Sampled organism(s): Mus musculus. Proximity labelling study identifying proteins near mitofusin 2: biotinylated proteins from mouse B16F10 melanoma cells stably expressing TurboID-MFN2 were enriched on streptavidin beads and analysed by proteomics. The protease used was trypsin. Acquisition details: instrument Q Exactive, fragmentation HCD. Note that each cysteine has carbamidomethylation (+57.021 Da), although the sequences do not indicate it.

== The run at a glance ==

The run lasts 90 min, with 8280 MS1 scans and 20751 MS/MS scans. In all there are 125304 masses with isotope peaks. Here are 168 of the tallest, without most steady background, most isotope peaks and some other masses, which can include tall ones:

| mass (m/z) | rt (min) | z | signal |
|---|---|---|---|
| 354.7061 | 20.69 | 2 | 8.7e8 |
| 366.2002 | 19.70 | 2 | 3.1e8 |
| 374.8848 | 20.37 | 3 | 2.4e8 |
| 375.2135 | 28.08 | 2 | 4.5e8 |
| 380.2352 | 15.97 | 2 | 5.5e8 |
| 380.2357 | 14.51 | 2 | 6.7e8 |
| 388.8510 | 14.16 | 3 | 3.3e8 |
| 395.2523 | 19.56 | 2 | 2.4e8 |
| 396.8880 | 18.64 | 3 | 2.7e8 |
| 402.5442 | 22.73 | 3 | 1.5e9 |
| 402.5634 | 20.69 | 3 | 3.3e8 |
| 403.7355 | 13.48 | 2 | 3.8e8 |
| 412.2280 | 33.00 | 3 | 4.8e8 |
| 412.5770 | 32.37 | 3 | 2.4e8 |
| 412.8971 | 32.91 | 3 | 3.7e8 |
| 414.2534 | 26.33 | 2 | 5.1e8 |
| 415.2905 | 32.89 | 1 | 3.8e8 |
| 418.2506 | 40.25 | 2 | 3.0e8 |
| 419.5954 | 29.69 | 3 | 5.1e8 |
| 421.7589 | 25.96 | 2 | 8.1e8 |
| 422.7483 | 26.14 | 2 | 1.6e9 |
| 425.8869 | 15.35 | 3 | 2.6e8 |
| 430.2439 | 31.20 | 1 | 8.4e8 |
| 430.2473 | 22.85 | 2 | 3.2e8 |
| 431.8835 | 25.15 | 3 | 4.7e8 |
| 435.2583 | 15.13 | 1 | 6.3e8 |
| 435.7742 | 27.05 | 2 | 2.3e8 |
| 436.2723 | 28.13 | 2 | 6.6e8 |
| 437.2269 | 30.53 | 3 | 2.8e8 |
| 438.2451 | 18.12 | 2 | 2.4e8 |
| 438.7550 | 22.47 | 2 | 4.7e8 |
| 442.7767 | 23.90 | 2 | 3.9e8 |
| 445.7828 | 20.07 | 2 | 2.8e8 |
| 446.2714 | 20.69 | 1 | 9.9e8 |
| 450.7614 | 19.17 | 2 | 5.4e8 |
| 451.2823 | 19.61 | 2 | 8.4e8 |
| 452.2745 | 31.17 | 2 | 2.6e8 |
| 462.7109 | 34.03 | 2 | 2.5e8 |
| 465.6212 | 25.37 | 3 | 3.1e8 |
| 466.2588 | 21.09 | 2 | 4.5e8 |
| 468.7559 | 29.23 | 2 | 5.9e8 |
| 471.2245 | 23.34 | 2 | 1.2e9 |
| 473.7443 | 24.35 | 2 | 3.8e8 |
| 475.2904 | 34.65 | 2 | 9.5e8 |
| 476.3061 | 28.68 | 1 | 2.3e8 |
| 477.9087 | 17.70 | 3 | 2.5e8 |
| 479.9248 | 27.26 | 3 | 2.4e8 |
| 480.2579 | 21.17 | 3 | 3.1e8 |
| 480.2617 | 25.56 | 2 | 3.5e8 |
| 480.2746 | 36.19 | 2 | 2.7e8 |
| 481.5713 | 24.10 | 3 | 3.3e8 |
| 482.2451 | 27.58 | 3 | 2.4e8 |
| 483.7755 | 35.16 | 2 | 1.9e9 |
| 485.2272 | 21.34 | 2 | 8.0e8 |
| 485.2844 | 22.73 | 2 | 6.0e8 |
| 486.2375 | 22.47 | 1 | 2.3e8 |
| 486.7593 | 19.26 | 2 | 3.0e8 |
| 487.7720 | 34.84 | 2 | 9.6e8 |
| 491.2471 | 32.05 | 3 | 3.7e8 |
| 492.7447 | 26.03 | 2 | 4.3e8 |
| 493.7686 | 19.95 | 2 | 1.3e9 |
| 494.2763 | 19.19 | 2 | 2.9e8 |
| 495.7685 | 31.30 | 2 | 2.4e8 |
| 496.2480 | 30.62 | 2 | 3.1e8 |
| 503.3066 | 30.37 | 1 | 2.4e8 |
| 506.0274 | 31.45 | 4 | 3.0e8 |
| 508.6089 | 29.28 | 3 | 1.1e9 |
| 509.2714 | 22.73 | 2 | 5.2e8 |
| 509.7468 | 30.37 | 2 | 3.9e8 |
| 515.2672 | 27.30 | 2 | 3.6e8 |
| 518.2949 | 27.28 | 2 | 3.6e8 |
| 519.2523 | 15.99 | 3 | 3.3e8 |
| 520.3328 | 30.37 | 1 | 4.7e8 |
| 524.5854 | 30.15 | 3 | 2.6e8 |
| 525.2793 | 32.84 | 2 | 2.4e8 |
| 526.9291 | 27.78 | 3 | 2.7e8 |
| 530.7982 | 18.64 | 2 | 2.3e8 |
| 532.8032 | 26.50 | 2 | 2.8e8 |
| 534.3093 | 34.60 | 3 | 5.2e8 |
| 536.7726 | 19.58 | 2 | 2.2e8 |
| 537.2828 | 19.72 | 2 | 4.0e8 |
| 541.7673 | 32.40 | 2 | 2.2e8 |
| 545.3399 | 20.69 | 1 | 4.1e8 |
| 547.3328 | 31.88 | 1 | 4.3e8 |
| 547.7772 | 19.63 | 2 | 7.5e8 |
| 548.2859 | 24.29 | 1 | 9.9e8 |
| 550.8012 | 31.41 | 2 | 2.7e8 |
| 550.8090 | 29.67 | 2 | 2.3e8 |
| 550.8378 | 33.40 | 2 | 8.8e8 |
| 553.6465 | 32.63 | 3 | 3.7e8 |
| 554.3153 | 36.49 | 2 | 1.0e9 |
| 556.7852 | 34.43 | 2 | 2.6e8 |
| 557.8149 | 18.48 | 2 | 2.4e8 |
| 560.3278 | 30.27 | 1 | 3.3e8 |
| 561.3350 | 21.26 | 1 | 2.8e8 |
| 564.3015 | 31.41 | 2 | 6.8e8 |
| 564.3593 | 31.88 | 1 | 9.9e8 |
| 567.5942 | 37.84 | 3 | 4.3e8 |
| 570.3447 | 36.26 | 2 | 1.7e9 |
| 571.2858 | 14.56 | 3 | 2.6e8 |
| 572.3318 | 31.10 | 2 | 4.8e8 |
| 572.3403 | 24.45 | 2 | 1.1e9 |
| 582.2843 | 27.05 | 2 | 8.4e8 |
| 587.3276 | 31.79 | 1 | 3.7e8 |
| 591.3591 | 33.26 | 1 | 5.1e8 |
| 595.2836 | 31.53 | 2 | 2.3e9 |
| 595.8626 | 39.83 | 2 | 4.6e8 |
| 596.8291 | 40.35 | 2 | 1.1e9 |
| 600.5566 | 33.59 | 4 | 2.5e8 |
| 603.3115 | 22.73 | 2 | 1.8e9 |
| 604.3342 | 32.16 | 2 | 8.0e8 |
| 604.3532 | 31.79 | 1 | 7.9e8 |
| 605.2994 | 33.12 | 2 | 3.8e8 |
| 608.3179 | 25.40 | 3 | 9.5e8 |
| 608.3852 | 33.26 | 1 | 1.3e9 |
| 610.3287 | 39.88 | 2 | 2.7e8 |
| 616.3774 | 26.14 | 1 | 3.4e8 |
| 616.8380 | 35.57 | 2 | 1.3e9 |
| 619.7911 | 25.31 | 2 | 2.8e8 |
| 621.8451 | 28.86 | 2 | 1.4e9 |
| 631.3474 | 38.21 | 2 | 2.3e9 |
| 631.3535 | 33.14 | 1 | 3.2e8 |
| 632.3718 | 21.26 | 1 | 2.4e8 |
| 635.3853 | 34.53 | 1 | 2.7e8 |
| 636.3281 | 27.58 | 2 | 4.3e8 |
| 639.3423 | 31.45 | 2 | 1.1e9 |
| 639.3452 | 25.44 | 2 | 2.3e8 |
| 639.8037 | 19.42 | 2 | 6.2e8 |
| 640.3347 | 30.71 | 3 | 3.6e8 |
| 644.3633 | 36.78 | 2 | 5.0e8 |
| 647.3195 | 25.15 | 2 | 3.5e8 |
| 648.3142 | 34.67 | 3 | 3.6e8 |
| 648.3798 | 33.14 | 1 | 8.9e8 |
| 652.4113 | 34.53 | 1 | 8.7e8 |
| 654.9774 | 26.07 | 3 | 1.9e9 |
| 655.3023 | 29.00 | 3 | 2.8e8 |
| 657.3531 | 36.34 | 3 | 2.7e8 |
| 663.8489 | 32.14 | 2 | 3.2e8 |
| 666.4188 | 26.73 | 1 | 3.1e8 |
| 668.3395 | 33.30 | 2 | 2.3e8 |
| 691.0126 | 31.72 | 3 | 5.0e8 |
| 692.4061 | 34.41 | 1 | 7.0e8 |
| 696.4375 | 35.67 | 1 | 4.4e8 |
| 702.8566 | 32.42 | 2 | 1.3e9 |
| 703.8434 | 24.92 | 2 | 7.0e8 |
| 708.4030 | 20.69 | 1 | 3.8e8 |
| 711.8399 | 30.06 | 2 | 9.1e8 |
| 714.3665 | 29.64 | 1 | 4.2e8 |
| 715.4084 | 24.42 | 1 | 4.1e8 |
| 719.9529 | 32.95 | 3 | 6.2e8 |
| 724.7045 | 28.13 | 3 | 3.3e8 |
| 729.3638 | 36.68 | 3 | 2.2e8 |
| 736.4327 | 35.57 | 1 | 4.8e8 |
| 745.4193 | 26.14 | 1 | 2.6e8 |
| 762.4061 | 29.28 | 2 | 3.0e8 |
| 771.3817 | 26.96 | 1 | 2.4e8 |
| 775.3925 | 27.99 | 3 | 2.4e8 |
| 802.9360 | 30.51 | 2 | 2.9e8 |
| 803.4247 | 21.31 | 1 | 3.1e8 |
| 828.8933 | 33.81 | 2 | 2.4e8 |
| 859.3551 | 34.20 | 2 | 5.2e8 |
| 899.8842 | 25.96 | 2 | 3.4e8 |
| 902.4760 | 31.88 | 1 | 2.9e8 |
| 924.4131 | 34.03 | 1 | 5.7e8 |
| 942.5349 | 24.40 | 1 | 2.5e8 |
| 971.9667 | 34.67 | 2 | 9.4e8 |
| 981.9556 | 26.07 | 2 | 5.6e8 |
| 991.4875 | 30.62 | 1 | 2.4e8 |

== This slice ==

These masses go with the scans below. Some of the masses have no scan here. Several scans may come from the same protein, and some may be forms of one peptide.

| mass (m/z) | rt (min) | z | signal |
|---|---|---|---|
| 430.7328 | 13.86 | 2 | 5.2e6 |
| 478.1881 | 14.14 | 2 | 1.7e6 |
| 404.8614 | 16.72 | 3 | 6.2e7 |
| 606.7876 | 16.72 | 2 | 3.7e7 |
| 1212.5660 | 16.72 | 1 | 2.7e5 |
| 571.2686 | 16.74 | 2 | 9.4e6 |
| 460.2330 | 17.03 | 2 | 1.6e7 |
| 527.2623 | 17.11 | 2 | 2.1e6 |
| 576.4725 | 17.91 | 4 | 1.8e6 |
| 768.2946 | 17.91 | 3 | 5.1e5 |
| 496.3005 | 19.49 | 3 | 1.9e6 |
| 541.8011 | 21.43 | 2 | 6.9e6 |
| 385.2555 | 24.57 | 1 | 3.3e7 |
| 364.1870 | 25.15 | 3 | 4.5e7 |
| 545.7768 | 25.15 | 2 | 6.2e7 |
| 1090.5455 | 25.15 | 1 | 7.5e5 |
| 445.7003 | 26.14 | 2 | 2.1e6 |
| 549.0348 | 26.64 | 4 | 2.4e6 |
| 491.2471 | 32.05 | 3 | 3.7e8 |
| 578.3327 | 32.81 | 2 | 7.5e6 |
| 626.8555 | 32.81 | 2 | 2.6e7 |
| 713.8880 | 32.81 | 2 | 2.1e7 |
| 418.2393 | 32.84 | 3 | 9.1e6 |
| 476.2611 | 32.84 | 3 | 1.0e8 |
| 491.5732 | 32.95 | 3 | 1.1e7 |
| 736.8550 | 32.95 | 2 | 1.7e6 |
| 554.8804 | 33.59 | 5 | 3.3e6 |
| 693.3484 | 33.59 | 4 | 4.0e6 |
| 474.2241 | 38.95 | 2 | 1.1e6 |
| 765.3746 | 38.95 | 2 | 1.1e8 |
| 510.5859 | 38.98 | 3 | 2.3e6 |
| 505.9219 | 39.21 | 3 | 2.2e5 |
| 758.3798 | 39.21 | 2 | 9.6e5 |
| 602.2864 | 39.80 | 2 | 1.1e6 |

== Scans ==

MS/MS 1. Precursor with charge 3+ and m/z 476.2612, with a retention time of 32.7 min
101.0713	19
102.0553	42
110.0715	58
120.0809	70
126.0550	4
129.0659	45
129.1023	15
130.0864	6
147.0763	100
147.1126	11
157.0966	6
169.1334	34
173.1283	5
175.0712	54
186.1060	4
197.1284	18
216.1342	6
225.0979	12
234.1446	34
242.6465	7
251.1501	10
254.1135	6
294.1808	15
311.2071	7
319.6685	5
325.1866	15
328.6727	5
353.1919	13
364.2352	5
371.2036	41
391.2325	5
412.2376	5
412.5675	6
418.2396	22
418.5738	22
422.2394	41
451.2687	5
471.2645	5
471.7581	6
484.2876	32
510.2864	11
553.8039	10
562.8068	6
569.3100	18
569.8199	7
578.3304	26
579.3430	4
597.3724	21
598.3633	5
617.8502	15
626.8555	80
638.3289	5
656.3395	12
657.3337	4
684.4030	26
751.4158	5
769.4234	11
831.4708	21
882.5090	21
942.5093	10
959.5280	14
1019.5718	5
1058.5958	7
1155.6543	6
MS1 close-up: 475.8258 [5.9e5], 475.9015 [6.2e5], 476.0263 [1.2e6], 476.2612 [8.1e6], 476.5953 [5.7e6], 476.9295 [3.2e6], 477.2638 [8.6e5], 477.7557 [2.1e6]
Annotation:
147.11	y1+ +K
234.14	y2+ +S
371.20	y3+ +H
186.11	y3++
484.29	y4+ +L
242.65	y4++
597.37	y5+ +L
684.40	y6+ +S
831.47	y7+ +F
959.53	y8+ +Q
1058.60	y9+ +V
1155.65	y10+ +P
578.33	y10++
626.86	y11++ +P
418.24	y11+++
175.07	b2+ +SS
129.10	y1-H2O+
130.09	y1-NH3+
216.13	y2-H2O+
353.19	y3-H2O+
942.51	y8-NH3+
471.26	y8-H2O++
471.76	y8-NH3++
569.82	y10-NH3++
617.85	y11-H2O++
254.11	b3-H2O+
147.08	a2+
169.13	int(PV-CO)
197.13	int(PV)
225.10	int(HS)
251.15	int(LH)
294.18	int(PPV)
325.19	int(PVQ)
364.24	int(LLH)
422.24	int(PPVQ)
451.27	int(SLLH)
569.31	int(PPVQF)
656.34	int(PPVQFS)
101.07	imm. Q
110.07	imm. H
120.08	imm. F
418.57	y11+++ isotope
Sequence: SSPPVQFSLLHSK - confident
Source protein: AP-2 complex subunit alpha-1 (Ap2a1, P17426)

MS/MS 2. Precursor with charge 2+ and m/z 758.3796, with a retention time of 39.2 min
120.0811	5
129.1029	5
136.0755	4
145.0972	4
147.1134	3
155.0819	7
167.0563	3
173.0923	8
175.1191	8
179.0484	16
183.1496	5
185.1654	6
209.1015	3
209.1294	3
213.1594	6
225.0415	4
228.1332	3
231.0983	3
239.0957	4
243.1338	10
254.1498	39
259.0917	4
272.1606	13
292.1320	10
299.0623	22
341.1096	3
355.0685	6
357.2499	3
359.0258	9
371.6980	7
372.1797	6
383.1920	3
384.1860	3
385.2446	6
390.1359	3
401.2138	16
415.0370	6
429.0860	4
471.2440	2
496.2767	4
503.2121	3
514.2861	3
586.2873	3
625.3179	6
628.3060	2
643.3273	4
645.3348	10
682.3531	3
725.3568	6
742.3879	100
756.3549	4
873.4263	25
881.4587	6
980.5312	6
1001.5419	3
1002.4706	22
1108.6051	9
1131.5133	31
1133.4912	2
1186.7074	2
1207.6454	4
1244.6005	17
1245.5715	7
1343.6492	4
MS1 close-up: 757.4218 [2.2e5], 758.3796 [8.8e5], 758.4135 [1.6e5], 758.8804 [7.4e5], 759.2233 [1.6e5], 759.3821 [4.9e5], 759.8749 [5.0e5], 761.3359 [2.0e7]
Annotation:
175.12	y1+ +R
401.21	y3+ +PE
645.33	y5+ +PF
742.39	y6+ +P
371.70	y6++
873.43	y7+ +M
1002.47	y8+ +E
1131.51	y9+ +E
1244.60	y10+ +L
173.09	b2+ +AT
272.16	b3+ +V
385.24	b4+ +L
514.29	b5+ +E
643.33	b6+ +E
384.19	y3-NH3+
628.31	y5-NH3+
725.36	y6-NH3+
155.08	b2-H2O+
254.15	b3-H2O+
496.28	b5-H2O+
625.32	b6-H2O+
756.35	b7-H2O+
145.10	a2+
357.25	a4+
185.17	int(VL-CO)
213.16	int(VL)
231.10	int(EE-CO)
243.13	int(LE)
259.09	int(EE)
390.14	int(EEM)
471.24	int(VLEE)
120.08	imm. F
Sequence: ATVLEEMPPFPER - confident
Source protein: AP-2 complex subunit alpha-1 (Ap2a1, P17426) (or a close relative)

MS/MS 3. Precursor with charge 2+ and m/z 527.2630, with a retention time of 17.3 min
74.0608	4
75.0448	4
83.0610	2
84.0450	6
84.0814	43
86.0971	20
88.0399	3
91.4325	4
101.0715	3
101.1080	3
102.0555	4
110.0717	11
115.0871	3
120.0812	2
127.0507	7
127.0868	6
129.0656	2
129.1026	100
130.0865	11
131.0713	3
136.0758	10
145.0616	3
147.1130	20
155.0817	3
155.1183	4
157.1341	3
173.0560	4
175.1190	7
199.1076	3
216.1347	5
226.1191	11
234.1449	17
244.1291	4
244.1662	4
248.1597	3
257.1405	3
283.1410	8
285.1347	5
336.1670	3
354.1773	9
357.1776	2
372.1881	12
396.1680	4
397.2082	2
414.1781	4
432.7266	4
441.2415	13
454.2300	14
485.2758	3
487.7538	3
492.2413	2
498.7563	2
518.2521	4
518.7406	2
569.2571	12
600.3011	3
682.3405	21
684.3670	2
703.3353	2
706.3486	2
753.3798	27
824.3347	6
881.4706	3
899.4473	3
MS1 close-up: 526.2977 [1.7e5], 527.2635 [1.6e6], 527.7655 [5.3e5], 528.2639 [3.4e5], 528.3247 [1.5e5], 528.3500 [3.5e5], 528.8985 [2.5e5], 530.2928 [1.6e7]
Annotation:
147.11	y1+ +K
234.14	y2+ +S
397.21	y3+ +Y
454.23	y4+ +G
569.26	y5+ +D
285.13	y5++
682.34	y6+ +L
753.38	y7+ +A
881.47	y8+ +K
441.24	y8++
498.76	y9++ +D
173.06	b2+ +GD
372.19	b4+ +KA
485.28	b5+ +L
600.30	b6+ +D
129.10	y1-H2O+
130.09	y1-NH3+
216.13	y2-H2O+
432.73	y8-NH3++
283.14	b3-H2O+
354.18	b4-H2O+
145.06	a2+
244.13	int(DK)
357.18	int(ALDG)
84.08	imm. K-NH3
86.10	imm. L/I
88.04	imm. D
101.11	imm. K
136.08	imm. Y
Sequence: GDKALDGYSK - confident
Source protein: AP-2 complex subunit alpha-1 (Ap2a1, P17426) (or a close relative)

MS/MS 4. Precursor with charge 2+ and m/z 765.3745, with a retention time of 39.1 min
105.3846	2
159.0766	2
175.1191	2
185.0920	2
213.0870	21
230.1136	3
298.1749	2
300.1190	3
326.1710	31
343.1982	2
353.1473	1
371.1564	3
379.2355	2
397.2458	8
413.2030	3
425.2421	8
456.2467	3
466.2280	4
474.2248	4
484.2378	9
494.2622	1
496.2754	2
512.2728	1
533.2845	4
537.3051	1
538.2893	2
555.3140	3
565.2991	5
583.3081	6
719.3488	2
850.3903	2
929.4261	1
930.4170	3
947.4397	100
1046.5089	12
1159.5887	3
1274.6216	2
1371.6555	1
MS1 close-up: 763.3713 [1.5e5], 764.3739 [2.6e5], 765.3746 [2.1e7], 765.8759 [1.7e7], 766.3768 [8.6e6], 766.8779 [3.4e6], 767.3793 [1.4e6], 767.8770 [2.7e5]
Annotation:
175.12	y1+ +R
533.28	y4+ +WTA
719.35	y6+ +GE
850.39	y7+ +M
947.44	y8+ +P
474.22	y8++
1046.51	y9+ +V
1159.59	y10+ +L
1274.62	y11+ +D
159.08	b2+ +AS
371.16	b4+ +PD
484.24	b5+ +L
583.31	b6+ +V
929.43	y8-H2O+
930.42	y8-NH3+
353.15	b4-H2O+
466.23	b5-H2O+
565.30	b6-H2O+
456.25	a5+
555.31	a6+
185.09	int(SP)
213.09	int(PD)
300.12	int(SPD)
326.17	int(PDL)
413.20	int(SPDL)
425.24	int(PDLV)
Sequence: ASPDLVPMGEWTAR - confident
Source protein: AP-2 complex subunit alpha-1 (Ap2a1, P17426)

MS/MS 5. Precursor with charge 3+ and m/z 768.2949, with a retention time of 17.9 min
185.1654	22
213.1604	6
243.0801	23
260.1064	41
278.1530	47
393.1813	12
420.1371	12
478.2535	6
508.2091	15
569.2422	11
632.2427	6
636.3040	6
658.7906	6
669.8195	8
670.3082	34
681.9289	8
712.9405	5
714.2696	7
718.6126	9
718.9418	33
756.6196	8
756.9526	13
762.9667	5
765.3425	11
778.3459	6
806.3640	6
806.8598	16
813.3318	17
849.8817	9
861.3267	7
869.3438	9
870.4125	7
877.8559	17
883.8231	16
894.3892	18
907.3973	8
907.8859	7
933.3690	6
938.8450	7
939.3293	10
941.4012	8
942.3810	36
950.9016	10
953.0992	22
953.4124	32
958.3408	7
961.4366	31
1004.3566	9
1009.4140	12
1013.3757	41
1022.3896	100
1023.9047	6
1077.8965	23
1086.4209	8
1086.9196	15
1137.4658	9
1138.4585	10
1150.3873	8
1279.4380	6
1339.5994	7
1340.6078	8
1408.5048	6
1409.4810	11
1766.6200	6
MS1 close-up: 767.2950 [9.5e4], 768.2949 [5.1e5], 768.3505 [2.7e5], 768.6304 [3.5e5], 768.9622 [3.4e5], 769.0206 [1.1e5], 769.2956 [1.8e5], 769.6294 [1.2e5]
Annotation:
278.15	y2+ +MK
393.18	y3+ +D
508.21	y4+ +D
636.30	y5+ +K
765.34	y6+ +E
894.39	y7+ +E
1009.41	y8+ +D
1137.47	y10+ +GA
569.24	y10++
813.33	y14++
877.86	y15++ +E
942.38	y16++ +E
1022.39	y17++ +C
681.93	y17+++
1086.42	y18++ +Q
260.11	b2+ +MQ
420.14	b3+ +C
1409.48	b12+
1013.38	b17++
869.34	y15-NH3++
933.37	y16-H2O++
1077.90	y18-NH3++
243.08	b2-NH3+
1004.36	b17-H2O++
1086.92	y18++ isotope
Sequence: MQCEEGRCDGADEEKDDMK - confident
Source protein: Protein LLP homolog (Llph, Q9D945)

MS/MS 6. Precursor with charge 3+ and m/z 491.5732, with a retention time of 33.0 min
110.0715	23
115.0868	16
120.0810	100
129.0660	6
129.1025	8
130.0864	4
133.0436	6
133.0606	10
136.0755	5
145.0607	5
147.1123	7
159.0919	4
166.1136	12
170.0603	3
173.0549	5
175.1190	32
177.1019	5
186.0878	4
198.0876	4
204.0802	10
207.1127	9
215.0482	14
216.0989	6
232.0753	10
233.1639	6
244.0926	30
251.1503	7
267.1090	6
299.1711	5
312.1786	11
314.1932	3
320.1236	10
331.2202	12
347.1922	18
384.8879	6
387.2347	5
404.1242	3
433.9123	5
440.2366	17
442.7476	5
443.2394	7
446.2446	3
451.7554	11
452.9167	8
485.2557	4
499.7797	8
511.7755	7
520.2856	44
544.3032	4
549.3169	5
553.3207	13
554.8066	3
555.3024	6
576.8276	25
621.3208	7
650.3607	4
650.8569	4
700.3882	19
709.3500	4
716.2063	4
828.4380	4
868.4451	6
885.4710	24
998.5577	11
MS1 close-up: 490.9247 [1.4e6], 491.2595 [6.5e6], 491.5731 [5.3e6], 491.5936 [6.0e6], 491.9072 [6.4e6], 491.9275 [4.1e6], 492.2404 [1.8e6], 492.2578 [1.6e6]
Annotation:
175.12	y1+ +R
312.18	y2+ +H
440.24	y3+ +Q
553.32	y4+ +L
700.39	y5+ +F
885.47	y7+ +GQ
443.24	y7++
998.56	y8+ +L
499.78	y8++
621.32	y10++ +N[Deamidated]Q
232.08	b2+ +AC
868.45	y7-NH3+
555.30	y9-NH3++
204.08	a2+
186.09	int(GQ)
216.10	int(N[Deamidated]Q-CO)
244.09	int(N[Deamidated]Q)
299.17	int(QLG)
404.12	int(CN[Deamidated]Q)
110.07	imm. H
120.08	imm. F
133.04	imm. C(cam)
Sequence: ACN[Deamidated]QLGQFLQHR - probable; alternatively ACNQ[Deamidated]LGQFLQHR - unlikely
Localization is not certain.
Source protein: AP-2 complex subunit alpha-1 (Ap2a1, P17426) (or a close relative)

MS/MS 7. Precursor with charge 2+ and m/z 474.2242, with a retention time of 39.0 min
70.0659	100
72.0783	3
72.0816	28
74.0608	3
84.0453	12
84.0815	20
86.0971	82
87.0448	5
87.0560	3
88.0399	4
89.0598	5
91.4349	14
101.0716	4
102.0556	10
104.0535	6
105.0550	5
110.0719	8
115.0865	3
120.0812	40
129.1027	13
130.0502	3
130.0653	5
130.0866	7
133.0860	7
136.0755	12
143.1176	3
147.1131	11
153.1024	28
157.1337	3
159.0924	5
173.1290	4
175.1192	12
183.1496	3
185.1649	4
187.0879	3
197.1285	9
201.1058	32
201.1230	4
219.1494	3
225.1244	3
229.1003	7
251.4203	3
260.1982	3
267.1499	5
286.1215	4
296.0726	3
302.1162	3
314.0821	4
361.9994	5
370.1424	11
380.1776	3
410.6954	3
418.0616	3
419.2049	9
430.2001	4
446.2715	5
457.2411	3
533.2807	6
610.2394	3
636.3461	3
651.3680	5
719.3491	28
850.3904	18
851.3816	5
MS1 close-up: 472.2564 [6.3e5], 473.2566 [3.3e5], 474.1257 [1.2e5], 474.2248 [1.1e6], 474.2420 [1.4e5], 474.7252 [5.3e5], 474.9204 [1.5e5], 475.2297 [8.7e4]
Against scan 4, the neutral mass is about 582.30 Da lighter. The two peak together, so the shorter may have broken off the longer in the ion source. Shared peaks include that scan's y1+, y4+, y6+ and y7+.
Annotation:
175.12	y1+ +R
533.28	y4+ +WTA
267.15	y4++
719.35	y6+ +GE
850.39	y7+ +M
229.10	b2+ +PM
286.12	b3+ +G
201.11	a2+
70.07	imm. P
74.06	imm. T
84.05	imm. E-H2O
102.06	imm. E
104.05	imm. M
159.09	imm. W
Sequence: PMGEWTAR - possible
Source protein: AP-2 complex subunit alpha-1 (Ap2a1, P17426), if the peptide is right

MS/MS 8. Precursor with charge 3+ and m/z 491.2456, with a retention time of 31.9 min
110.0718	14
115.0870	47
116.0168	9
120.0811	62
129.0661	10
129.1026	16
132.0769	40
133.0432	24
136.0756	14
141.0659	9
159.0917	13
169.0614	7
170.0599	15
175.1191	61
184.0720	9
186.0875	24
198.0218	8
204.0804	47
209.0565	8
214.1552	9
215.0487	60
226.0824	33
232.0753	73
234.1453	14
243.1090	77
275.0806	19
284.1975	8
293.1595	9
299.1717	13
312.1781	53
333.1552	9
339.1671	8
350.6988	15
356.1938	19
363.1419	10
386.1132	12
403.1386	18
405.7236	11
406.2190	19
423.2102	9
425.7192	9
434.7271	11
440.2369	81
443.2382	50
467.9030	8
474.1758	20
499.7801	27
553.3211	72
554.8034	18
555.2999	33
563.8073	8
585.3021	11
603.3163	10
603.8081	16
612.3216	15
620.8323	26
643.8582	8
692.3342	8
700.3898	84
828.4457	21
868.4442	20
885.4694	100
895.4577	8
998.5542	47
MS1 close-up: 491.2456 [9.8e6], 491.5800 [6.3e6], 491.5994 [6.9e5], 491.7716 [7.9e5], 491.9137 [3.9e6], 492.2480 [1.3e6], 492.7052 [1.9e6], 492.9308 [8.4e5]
Compared with scan 6, the neutral mass is about 0.98 Da lighter. Shared peaks include scan 6's y2+, y3+, y4+, y5+, y7+, y7++, y8+ and y8++. Moved by the same mass, divided by the ion's charge: scan 6's y10++ to 620.83.
Annotation:
175.12	y1+ +R
312.18	y2+ +H
440.24	y3+ +Q
553.32	y4+ +L
700.39	y5+ +F
350.70	y5++
828.45	y6+ +Q
885.47	y7+ +G
443.24	y7++
998.55	y8+ +L
499.78	y8++
563.81	y9++ +Q
620.83	y10++ +N
232.08	b2+ +AC
474.18	b4+ +NQ
423.21	y3-NH3+
406.22	y6-NH3++
868.44	y7-NH3+
434.73	y7-NH3++
555.30	y9-NH3++
612.32	y10-NH3++
692.33	y11-NH3++
204.08	a2+
186.09	int(GQ)
243.11	int(NQ)
275.08	int(CN)
299.17	int(QLG)
333.16	int(GQF)
356.19	int(NQL)
403.14	int(CNQ)
110.07	imm. H
120.08	imm. F
133.04	imm. C(cam)
Sequence: ACNQLGQFLQHR - confident
Source protein: AP-2 complex subunit alpha-1 (Ap2a1, P17426) (or a close relative)

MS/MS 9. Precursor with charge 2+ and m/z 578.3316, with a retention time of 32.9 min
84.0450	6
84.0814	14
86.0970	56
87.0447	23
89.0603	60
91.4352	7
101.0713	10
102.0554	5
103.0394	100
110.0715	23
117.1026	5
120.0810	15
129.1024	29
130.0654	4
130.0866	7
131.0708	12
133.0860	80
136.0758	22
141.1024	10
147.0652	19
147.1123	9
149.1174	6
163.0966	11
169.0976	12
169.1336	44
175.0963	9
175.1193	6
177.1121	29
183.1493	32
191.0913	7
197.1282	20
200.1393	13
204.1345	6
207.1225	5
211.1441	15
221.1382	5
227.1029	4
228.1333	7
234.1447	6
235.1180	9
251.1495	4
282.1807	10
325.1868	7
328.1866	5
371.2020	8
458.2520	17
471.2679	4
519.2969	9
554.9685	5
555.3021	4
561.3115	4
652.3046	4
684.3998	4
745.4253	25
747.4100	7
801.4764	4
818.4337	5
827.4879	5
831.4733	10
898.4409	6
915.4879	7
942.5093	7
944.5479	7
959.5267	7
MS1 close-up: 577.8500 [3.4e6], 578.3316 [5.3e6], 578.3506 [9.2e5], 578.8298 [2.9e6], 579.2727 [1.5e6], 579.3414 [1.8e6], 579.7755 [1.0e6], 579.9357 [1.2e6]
Compared with scan 1, this peptide measures about 271.11 Da lighter. The two peak together, so the shorter may have broken off the longer in the ion source. The peaks in common include that scan's y1+, y2+, y3+, y6+, y7+ and y8+.
Annotation:
147.11	y1+ +K
234.14	y2+ +S
371.20	y3+ +H
684.40	y6+ +SLL
831.47	y7+ +F
959.53	y8+ +Q
197.13	b2+ +PV
325.19	b3+ +Q
129.10	y1-H2O+
130.09	y1-NH3+
942.51	y8-NH3+
471.27	y8-H2O++
169.13	a2+
84.05	imm. Q-NH3
84.08	imm. K-NH3
86.10	imm. L/I
101.07	imm. Q
110.07	imm. H
120.08	imm. F
Sequence: PVQFSLLHSK - likely
Source protein: AP-2 complex subunit alpha-1 (Ap2a1, P17426), if the peptide is right

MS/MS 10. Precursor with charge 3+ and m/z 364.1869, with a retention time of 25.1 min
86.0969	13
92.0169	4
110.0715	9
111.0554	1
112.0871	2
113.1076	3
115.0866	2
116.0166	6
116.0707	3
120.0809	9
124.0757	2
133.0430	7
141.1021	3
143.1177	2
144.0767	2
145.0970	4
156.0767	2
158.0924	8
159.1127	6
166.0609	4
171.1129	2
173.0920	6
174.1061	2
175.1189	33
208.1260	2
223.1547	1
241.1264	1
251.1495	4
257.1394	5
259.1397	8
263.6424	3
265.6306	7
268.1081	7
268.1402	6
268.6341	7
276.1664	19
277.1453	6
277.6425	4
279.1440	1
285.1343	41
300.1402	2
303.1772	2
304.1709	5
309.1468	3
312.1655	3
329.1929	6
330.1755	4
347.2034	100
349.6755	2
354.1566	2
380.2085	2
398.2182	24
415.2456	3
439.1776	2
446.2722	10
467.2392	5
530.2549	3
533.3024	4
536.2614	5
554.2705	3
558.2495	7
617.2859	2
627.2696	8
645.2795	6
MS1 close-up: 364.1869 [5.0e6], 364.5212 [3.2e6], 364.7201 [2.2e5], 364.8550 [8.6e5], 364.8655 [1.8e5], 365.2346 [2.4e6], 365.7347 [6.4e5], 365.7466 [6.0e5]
Annotation:
175.12	y1+ +R
276.17	y2+ +T
347.20	y3+ +A
174.11	y3++
446.27	y4+ +V
533.30	y5+ +S
285.13	b2+ +FH
398.22	b3+ +L
558.25	b4+ +C
645.28	b5+ +S
158.09	y1-NH3+
259.14	y2-NH3+
329.19	y3-H2O+
330.18	y3-NH3+
380.21	b3-H2O+
627.27	b5-H2O+
257.14	a2+
530.25	a4+
617.29	a5+
143.12	int(VA-CO)
145.10	int(AT-CO)
171.11	int(VA)
173.09	int(AT)
223.15	int(HL-CO)
251.15	int(HL)
86.10	imm. L/I
110.07	imm. H
112.09	imm. R-NH3
120.08	imm. F
133.04	imm. C(cam)
Sequence: FHLCSVATR - confident
Source protein: AP-2 complex subunit alpha-1 (Ap2a1, P17426)

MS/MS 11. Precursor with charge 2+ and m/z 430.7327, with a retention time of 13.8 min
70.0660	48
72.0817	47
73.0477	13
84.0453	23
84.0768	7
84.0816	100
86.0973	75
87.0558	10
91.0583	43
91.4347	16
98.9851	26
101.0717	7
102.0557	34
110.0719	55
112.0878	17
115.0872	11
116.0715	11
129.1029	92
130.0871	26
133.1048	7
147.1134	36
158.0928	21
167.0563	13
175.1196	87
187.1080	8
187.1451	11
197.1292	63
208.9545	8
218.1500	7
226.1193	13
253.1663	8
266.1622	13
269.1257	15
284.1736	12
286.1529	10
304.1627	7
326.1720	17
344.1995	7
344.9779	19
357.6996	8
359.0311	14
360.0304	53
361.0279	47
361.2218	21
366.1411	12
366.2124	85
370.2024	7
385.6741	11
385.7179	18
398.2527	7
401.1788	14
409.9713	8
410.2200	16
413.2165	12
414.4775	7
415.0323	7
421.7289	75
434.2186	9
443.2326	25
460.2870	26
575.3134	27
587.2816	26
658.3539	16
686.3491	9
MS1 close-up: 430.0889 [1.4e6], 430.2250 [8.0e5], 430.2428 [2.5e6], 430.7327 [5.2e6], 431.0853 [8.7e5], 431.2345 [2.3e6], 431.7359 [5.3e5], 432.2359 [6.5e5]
Annotation:
175.12	y1+ +R
361.22	y3+ +SV
460.29	y4+ +V
575.31	y5+ +D
366.21	y6++ +R
286.15	b2+ +ER
401.18	b3+ +D
587.28	b5+ +VS
686.35	b6+ +V
158.09	y1-NH3+
344.20	y3-NH3+
357.70	y6-NH3++
269.13	b2-NH3+
102.06	a1+
658.35	a6+
421.73	prec-H2O++
72.08	imm. V
84.05	imm. E-H2O
112.09	imm. R-NH3
Sequence: ERDVSVR - confident
Source protein: AP-2 complex subunit alpha-1 (Ap2a1, P17426) (or a close relative)

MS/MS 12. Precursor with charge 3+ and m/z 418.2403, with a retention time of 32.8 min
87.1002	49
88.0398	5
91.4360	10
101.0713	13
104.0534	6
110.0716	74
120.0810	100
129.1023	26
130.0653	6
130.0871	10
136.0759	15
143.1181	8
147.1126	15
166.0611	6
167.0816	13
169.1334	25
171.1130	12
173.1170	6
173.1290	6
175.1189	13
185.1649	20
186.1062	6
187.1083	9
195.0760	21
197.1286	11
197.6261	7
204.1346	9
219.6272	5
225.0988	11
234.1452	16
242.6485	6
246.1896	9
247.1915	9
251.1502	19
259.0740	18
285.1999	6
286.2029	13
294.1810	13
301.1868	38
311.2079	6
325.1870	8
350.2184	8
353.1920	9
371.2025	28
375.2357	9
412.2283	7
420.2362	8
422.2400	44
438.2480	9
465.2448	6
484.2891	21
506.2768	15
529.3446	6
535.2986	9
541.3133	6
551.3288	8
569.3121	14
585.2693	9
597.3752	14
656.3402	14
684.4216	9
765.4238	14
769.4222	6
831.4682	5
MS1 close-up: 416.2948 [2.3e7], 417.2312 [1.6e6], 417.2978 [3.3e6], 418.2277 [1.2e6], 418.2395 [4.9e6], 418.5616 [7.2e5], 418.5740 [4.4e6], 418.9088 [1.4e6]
Compared with scan 1, the neutral mass is about 174.06 Da lighter. The two peak together, so the shorter may have broken off the longer in the ion source. The peaks in common include that scan's y1+, y2+, y3+, y3++, y4+, y4++, y5+ and y7+.
Annotation:
147.11	y1+ +K
234.15	y2+ +S
371.20	y3+ +H
186.11	y3++
484.29	y4+ +L
242.65	y4++
597.38	y5+ +L
831.47	y7+ +FS
294.18	b3+ +PPV
422.24	b4+ +Q
569.31	b5+ +F
656.34	b6+ +S
769.42	b7+ +L
129.10	y1-H2O+
130.09	y1-NH3+
353.19	y3-H2O+
541.31	a5+
412.23	prec-H2O+++
169.13	int(PV-CO)
197.13	int(PV)
225.10	int(HS)
251.15	int(LH)
325.19	int(PVQ)
101.07	imm. Q
110.07	imm. H
120.08	imm. F
Sequence: PPVQFSLLHSK - confident
Source protein: AP-2 complex subunit alpha-1 (Ap2a1, P17426)

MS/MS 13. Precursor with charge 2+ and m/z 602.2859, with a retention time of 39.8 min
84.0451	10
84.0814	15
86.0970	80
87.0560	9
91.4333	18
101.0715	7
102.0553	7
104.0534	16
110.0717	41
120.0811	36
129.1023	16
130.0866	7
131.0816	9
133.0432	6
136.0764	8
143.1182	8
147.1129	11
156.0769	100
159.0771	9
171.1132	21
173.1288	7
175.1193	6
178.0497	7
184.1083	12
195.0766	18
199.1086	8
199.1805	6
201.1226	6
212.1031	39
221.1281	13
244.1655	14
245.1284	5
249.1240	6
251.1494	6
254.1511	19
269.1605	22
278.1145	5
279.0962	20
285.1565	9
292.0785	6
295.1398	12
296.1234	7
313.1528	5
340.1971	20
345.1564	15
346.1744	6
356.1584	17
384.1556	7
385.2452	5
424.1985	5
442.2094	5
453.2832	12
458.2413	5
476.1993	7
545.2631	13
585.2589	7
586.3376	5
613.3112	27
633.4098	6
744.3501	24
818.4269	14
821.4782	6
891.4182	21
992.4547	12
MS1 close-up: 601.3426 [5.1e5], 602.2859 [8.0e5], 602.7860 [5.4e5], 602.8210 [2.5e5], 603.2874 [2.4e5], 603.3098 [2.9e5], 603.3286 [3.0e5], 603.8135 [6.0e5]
Annotation:
156.08	y1+ +H
269.16	y2+ +L
340.20	y3+ +A
453.28	y4+ +L
613.31	y5+ +C
744.35	y6+ +M
891.42	y7+ +F
545.26	y9++ +PT
212.10	b2+ +NP
313.15	b3+ +T
251.15	y2-H2O+
195.08	b2-NH3+
295.14	b3-H2O+
296.12	b3-NH3+
442.21	b4-H2O+
87.06	a1+
184.11	a2+
285.16	a3+
171.11	int(PT-CO)
199.11	int(PT)
221.13	int(TF-CO)
249.12	int(TF)
292.08	int(MC)
345.16	int(CLA)
346.17	int(PTF)
458.24	int(CLAL)
476.20	int(MCLA)
86.10	imm. L/I
104.05	imm. M
110.07	imm. H
120.08	imm. F
133.04	imm. C(cam)
Sequence: NPTFMCLALH - confident
Source protein: AP-2 complex subunit alpha-1 (Ap2a1, P17426)

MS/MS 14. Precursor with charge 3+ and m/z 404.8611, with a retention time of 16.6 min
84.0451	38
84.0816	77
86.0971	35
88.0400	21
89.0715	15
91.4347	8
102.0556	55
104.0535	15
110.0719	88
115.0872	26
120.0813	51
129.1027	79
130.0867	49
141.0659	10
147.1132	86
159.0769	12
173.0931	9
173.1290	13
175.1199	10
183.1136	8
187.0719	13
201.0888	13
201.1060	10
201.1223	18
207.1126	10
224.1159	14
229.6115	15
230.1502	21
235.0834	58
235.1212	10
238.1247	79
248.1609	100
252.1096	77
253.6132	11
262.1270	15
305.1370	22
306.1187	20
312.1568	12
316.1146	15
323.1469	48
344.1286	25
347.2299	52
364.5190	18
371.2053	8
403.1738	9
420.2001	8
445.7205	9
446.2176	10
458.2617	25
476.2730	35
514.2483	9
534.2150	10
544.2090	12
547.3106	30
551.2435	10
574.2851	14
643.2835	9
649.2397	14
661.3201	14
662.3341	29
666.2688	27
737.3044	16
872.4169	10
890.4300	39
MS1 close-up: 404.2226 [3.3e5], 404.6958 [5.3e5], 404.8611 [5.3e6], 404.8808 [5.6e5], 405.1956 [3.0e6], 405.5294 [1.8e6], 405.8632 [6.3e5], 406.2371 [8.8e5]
Annotation:
147.11	y1+ +K
248.16	y2+ +T
347.23	y3+ +V
476.27	y4+ +E
547.31	y5+ +A
662.33	y6+ +D
890.43	y8+ +PM
445.72	y8++
514.25	y9++ +H
323.15	b3+ +ANH
420.20	b4+ +P
551.24	b5+ +M
666.27	b6+ +D
737.30	b7+ +A
129.10	y1-H2O+
130.09	y1-NH3+
230.15	y2-H2O+
458.26	y4-H2O+
872.42	y8-H2O+
305.14	b3-H2O+
306.12	b3-NH3+
403.17	b4-NH3+
534.22	b5-NH3+
649.24	b6-NH3+
159.08	int(DA-CO)
173.09	int(AE-CO)
173.13	int(VT-CO)
183.11	int(VT-H2O)
187.07	int(DA)
201.09	int(AE)
201.12	int(VT)
224.12	int(NH-CO)
235.12	int(HP)
252.11	int(NH)
316.11	int(DAE)
344.13	int(PMD)
544.21	int(PMDAE)
84.05	imm. E-H2O
84.08	imm. K-NH3
88.04	imm. D
102.06	imm. E
104.05	imm. M
110.07	imm. H
Sequence: ANHPMDAEVTK - confident
Source protein: AP-2 complex subunit alpha-1 (Ap2a1, P17426)

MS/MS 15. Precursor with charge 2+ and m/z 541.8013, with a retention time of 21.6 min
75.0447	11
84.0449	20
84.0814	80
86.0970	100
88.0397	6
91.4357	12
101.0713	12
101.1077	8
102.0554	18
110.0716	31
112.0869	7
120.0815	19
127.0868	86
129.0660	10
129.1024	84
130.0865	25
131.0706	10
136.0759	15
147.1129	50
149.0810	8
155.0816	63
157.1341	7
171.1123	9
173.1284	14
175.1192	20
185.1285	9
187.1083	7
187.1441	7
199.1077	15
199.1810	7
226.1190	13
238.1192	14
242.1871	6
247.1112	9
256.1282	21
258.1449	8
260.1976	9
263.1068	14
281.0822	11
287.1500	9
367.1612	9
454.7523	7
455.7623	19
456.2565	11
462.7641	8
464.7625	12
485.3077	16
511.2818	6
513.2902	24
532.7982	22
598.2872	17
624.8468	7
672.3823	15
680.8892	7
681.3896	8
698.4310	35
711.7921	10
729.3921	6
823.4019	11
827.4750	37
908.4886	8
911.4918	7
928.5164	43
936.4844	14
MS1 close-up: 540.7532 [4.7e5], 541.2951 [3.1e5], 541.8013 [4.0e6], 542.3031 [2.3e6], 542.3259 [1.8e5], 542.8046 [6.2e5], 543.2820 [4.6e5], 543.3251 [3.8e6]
Annotation:
147.11	y1+ +K
260.20	y2+ +L
485.31	y4+ +PQ
698.43	y6+ +GR
827.48	y7+ +E
928.52	y8+ +T
464.76	y8++
513.29	y9++ +P
155.08	b2+ +GP
256.13	b3+ +T
598.29	b6+ +EGR
823.40	b8+ +PQ
936.48	b9+ +L
129.10	y1-H2O+
130.09	y1-NH3+
242.19	y2-H2O+
911.49	y8-NH3+
455.76	y8-H2O++
456.26	y8-NH3++
238.12	b3-H2O+
367.16	b4-H2O+
127.09	a2+
908.49	a9+
532.80	prec-H2O++
171.11	int(PT-CO)
199.11	int(PT)
226.12	int(PQ)
84.04	imm. E-H2O
84.08	imm. K-NH3
86.10	imm. L/I
101.07	imm. Q
101.11	imm. K
102.06	imm. E
112.09	imm. R-NH3
Sequence: GPTEGRPQLK - confident
Source protein: Small ribosomal subunit protein uS12m (Mrps12, O35680)

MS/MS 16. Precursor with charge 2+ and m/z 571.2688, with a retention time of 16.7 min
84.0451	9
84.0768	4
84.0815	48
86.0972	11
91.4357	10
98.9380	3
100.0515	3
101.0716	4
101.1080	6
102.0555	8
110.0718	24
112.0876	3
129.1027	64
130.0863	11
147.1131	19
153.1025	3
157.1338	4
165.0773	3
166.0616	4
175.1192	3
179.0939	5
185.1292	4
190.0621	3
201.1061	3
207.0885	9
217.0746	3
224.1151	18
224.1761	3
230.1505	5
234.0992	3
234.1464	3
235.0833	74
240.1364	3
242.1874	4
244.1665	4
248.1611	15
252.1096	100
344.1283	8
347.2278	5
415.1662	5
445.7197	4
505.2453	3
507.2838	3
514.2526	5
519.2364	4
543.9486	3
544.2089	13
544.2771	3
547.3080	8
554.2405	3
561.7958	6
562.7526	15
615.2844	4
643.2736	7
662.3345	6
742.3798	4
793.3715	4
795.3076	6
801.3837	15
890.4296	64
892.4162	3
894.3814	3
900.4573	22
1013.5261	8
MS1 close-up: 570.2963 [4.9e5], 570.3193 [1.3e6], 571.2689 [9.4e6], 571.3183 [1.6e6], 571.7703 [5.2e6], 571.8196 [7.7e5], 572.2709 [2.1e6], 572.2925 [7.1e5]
Relative to scan 14, the neutral mass is about 71.04 Da lighter. The two peak together, so the shorter may have broken off the longer in the ion source. Recurring here: that scan's y1+, y2+, y3+, y5+, y6+, y8+, y8++ and y9++. Moved by the same mass: scan 14's b3+ to 252.11 (b2+ here).
Annotation:
147.11	y1+ +K
248.16	y2+ +T
347.23	y3+ +V
547.31	y5+ +AE
662.33	y6+ +D
793.37	y7+ +M
890.43	y8+ +P
445.72	y8++
514.25	y9++ +H
252.11	b2+ +NH
795.31	b7+
894.38	b8+ +V
129.10	y1-H2O+
130.09	y1-NH3+
230.15	y2-H2O+
505.25	y9-H2O++
234.10	b2-H2O+
235.08	b2-NH3+
224.12	a2+
562.75	prec-NH3++
344.13	int(PMD)
415.17	int(PMDA)
544.21	int(PMDAE)
643.27	int(PMDAEV)
84.05	imm. E-H2O
84.08	imm. K-NH3
101.11	imm. K
102.06	imm. E
110.07	imm. H
Sequence: NHPMDAEVTK - confident
Source protein: AP-2 complex subunit alpha-1 (Ap2a1, P17426)

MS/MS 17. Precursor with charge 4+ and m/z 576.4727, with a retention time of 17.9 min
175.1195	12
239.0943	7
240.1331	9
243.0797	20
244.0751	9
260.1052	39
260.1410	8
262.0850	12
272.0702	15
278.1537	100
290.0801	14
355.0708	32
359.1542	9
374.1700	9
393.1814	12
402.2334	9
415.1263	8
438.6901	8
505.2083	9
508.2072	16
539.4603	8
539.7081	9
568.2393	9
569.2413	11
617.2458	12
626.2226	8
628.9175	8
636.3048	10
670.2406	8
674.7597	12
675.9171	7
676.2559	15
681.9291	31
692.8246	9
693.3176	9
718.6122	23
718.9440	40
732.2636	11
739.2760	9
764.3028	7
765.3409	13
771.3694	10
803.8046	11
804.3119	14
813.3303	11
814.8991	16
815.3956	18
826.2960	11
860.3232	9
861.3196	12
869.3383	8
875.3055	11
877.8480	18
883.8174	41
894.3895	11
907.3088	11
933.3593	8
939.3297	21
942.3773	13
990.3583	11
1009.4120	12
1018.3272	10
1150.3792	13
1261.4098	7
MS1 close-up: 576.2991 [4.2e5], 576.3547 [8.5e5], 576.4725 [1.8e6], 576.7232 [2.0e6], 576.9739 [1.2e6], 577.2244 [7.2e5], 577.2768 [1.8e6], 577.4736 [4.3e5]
Same neutral mass as scan 5, at another charge and at about the same time. Shared peaks include that scan's y6+, y7+, y8+, y10++, y14++, y15++, y16++ and y17+++.
Annotation:
278.15	y2+ +MK
393.18	y3+ +D
508.21	y4+ +D
636.30	y5+ +K
765.34	y6+ +E
894.39	y7+ +E
1009.41	y8+ +D
505.21	y8++
569.24	y10++ +GA
813.33	y14++
877.85	y15++ +E
942.38	y16++ +E
681.93	y17+++ +C
260.11	b2+ +MQ
675.92	b17+++
260.14	y2-H2O+
374.17	y6-H2O++
438.69	y7-H2O++
804.31	y14-H2O++
869.34	y15-NH3++
933.36	y16-H2O++
243.08	b2-NH3+
262.09	int(CE-CO)
272.07	int(CE-H2O)
290.08	int(CE)
359.15	int(KDD)
676.26	b17+++ isotope
Sequence: MQCEEGRCDGADEEKDDMK - confident
Source protein: Protein LLP homolog (Llph, Q9D945)

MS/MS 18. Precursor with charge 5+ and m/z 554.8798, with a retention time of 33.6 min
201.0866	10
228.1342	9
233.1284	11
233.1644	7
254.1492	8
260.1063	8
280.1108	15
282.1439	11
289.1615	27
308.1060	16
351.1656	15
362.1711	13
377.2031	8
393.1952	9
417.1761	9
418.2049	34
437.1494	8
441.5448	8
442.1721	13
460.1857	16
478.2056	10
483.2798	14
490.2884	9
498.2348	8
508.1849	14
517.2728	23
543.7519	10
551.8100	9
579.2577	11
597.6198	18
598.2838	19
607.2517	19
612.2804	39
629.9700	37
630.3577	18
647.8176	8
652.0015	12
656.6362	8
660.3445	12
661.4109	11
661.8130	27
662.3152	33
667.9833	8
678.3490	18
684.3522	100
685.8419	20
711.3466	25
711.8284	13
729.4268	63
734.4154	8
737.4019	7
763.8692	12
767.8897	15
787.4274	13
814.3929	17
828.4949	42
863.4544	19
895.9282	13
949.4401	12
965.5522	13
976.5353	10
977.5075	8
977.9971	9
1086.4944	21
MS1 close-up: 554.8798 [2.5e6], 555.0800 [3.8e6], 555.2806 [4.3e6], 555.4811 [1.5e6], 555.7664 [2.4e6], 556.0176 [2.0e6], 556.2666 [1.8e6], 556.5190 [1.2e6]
Annotation:
289.16	y3+ +GGR
418.20	y4+ +E
517.27	y5+ +V
630.36	y6+ +L
729.43	y7+ +V
828.49	y8+ +V
965.55	y9+ +H
483.28	y9++
551.81	y10++ +H
787.43	y14++
977.51	y18++
652.00	y18+++
684.35	y19+++ +P
201.09	b2+ +EA
460.19	b4+ +VC
607.25	b5+ +F
282.14	b3-H2O+
442.17	b4-H2O+
579.26	a5+
260.11	int(VC)
280.11	int(CF-CO)
308.11	int(CF)
478.21	int(PGEGH)
Sequence: EAVCFIPGEGHTLQEHHVVLVEGGR - confident
Source protein: Small ribosomal subunit protein uS12m (Mrps12, O35680)

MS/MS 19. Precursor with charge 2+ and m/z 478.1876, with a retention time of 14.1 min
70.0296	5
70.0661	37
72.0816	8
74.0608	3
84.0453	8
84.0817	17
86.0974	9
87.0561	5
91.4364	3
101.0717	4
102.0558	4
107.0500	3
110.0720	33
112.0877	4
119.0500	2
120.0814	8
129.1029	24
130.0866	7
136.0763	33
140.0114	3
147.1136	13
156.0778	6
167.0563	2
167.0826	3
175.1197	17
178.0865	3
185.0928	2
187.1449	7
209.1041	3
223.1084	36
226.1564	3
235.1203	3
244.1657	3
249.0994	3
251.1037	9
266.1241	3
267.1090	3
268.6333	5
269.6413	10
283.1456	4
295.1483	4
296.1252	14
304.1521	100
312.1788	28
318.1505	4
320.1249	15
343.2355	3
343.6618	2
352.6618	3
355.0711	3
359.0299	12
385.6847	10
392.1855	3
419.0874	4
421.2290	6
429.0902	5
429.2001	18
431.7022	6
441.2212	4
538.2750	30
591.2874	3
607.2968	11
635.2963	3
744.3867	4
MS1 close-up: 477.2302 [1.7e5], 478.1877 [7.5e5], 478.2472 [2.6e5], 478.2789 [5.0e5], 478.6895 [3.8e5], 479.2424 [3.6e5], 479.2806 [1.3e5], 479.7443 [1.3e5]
Annotation: no assignments
Sequence: unknown

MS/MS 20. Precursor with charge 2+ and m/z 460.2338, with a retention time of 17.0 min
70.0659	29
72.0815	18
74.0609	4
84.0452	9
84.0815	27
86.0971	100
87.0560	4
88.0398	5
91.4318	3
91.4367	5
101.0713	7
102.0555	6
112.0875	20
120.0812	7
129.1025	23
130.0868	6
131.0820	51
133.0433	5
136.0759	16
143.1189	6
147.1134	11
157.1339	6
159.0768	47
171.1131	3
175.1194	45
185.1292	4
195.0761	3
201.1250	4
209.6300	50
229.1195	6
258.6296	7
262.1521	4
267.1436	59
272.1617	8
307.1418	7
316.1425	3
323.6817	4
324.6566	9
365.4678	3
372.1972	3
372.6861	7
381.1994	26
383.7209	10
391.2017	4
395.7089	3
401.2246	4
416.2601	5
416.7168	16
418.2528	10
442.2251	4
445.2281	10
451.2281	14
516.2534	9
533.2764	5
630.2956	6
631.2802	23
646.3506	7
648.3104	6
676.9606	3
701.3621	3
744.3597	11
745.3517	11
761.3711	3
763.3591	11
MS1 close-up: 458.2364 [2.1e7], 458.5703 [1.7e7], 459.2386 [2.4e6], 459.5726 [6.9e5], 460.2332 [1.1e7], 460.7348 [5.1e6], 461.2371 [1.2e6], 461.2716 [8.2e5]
Annotation:
175.12	y1+ +R
418.25	y3+ +SR
533.28	y4+ +D
267.14	y4++
648.31	y5+ +D
324.66	y5++
381.20	y6++ +L
416.72	y7++ +A
159.08	b2+ +SA
272.16	b3+ +L
745.35	b7+
401.22	y3-NH3+
516.25	y4-NH3+
258.63	y4-NH3++
630.30	y5-H2O+
631.28	y5-NH3+
316.14	y5-NH3++
744.36	y6-NH3+
372.20	y6-H2O++
372.69	y6-NH3++
131.08	a2+
451.23	prec-H2O++
157.13	int(AL-CO)
185.13	int(AL)
201.13	int(LD-CO)
229.12	int(LD)
86.10	imm. L/I
88.04	imm. D
112.09	imm. R-NH3
Sequence: SALDDSRR - confident
Source protein: AP-2 complex subunit alpha-1 (Ap2a1, P17426)

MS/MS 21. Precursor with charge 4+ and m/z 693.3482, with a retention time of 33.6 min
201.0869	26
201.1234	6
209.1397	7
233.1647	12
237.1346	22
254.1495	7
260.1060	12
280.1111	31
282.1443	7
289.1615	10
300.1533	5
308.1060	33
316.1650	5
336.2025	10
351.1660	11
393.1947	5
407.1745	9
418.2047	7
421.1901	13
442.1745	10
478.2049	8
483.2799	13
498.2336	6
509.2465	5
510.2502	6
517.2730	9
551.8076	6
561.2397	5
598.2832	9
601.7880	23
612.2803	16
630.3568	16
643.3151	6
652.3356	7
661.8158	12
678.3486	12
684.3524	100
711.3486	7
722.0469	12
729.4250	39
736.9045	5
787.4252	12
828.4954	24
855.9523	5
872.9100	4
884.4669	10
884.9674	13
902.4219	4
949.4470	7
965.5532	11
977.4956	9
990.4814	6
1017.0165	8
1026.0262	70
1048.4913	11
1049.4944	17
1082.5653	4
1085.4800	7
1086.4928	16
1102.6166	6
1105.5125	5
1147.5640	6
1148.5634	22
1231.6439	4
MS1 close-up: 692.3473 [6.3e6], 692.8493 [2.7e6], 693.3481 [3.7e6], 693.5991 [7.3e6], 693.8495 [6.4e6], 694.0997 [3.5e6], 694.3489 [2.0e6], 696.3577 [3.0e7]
Same neutral mass as scan 18, at another charge and at about the same time. Shared peaks include that scan's y7+, y8+, y9+, y9++, y10++, y14++, y18++ and y19+++.
Annotation:
289.16	y3+ +GGR
418.20	y4+ +E
517.27	y5+ +V
630.36	y6+ +L
729.43	y7+ +V
828.50	y8+ +V
965.55	y9+ +H
483.28	y9++
1102.62	y10+ +H
551.81	y10++
1231.64	y11+ +E
736.90	y13++ +LQ
787.43	y14++ +T
855.95	y15++ +H
884.47	y16++ +G
977.50	y18++ +GE
1026.03	y19++ +P
684.35	y19+++
1082.57	y20++ +I
722.05	y20+++
201.09	b2+ +EA
300.15	b3+ +V
1017.02	y19-H2O++
282.14	b3-H2O+
442.17	b4-H2O+
209.14	int(HV-CO)
237.13	int(HV)
260.11	int(VC)
280.11	int(CF-CO)
308.11	int(CF)
336.20	int(HVV)
407.17	int(VCF)
421.19	int(CFI)
478.20	int(PGEGH)
884.97	y16++ isotope
Sequence: EAVCFIPGEGHTLQEHHVVLVEGGR - confident
Source protein: Small ribosomal subunit protein uS12m (Mrps12, O35680)

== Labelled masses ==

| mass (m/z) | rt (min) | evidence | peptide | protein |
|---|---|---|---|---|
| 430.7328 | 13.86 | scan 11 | ERDVSVR | Ap2a1 (or a close relative) |
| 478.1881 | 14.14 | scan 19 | not assigned | - |
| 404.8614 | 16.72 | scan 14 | ANHPMDAEVTK | Ap2a1 |
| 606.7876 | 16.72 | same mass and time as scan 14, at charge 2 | ANHPMDAEVTK | Ap2a1 |
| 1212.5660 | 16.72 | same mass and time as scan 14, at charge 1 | ANHPMDAEVTK | Ap2a1 |
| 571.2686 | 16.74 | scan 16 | NHPMDAEVTK | Ap2a1 |
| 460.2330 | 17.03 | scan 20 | SALDDSRR | Ap2a1 |
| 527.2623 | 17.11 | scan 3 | GDKALDGYSK | Ap2a1 (or a close relative) |
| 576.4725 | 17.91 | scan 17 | MQCEEGRCDGADEEKDDMK | Llph |
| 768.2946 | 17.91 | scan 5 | MQCEEGRCDGADEEKDDMK | Llph |
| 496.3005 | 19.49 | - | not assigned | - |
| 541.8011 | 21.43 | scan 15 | GPTEGRPQLK | Mrps12 |
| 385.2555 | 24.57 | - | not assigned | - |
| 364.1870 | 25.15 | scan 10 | FHLCSVATR | Ap2a1 |
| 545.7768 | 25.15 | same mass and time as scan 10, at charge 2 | FHLCSVATR | Ap2a1 |
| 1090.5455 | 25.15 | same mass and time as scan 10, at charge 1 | FHLCSVATR | Ap2a1 |
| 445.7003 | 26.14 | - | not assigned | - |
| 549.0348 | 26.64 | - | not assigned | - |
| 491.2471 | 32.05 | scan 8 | ACNQLGQFLQHR | Ap2a1 (or a close relative) |
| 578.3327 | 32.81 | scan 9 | PVQFSLLHSK (uncertain) | Ap2a1, if the peptide is right |
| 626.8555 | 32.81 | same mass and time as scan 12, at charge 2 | PPVQFSLLHSK | Ap2a1 |
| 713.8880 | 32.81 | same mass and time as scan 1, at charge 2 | SSPPVQFSLLHSK | Ap2a1 |
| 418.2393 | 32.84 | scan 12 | PPVQFSLLHSK | Ap2a1 |
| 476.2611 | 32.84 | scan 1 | SSPPVQFSLLHSK | Ap2a1 |
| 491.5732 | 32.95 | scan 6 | ACN[Deamidated]QLGQFLQHR (site uncertain) | Ap2a1 (or a close relative) |
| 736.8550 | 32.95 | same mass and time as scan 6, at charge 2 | ACN[Deamidated]QLGQFLQHR (site uncertain) | Ap2a1 (or a close relative) |
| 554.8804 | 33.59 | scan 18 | EAVCFIPGEGHTLQEHHVVLVEGGR | Mrps12 |
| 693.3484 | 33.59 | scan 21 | EAVCFIPGEGHTLQEHHVVLVEGGR | Mrps12 |
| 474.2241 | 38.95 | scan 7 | PMGEWTAR (uncertain) | Ap2a1, if the peptide is right |
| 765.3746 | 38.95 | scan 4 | ASPDLVPMGEWTAR | Ap2a1 |
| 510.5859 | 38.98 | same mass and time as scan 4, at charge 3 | ASPDLVPMGEWTAR | Ap2a1 |
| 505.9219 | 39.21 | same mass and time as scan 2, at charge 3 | ATVLEEMPPFPER | Ap2a1 (or a close relative) |
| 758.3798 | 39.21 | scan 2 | ATVLEEMPPFPER | Ap2a1 (or a close relative) |
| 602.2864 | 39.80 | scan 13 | NPTFMCLALH | Ap2a1 |

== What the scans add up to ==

- Scans 1, 2, 3, 4, 6, 8, 10, 11, 12, 13, 14, 16 and 20: 12 peptides of AP-2 complex subunit alpha-1 (Ap2a1, P17426). These scans cover residues 46-55, 124-133, 178-191, 330-341, 380-386, 517-538, 596-608, 626-633 and 895-905 of its 977 residues. 4 of the peptides could also come from a close relative. Scans 7 and 9 may belong here too.
- Scans 15, 18 and 21: 2 peptides of Small ribosomal subunit protein uS12m (Mrps12, O35680). These scans cover residues 50-59 and 90-114 of its 139 residues.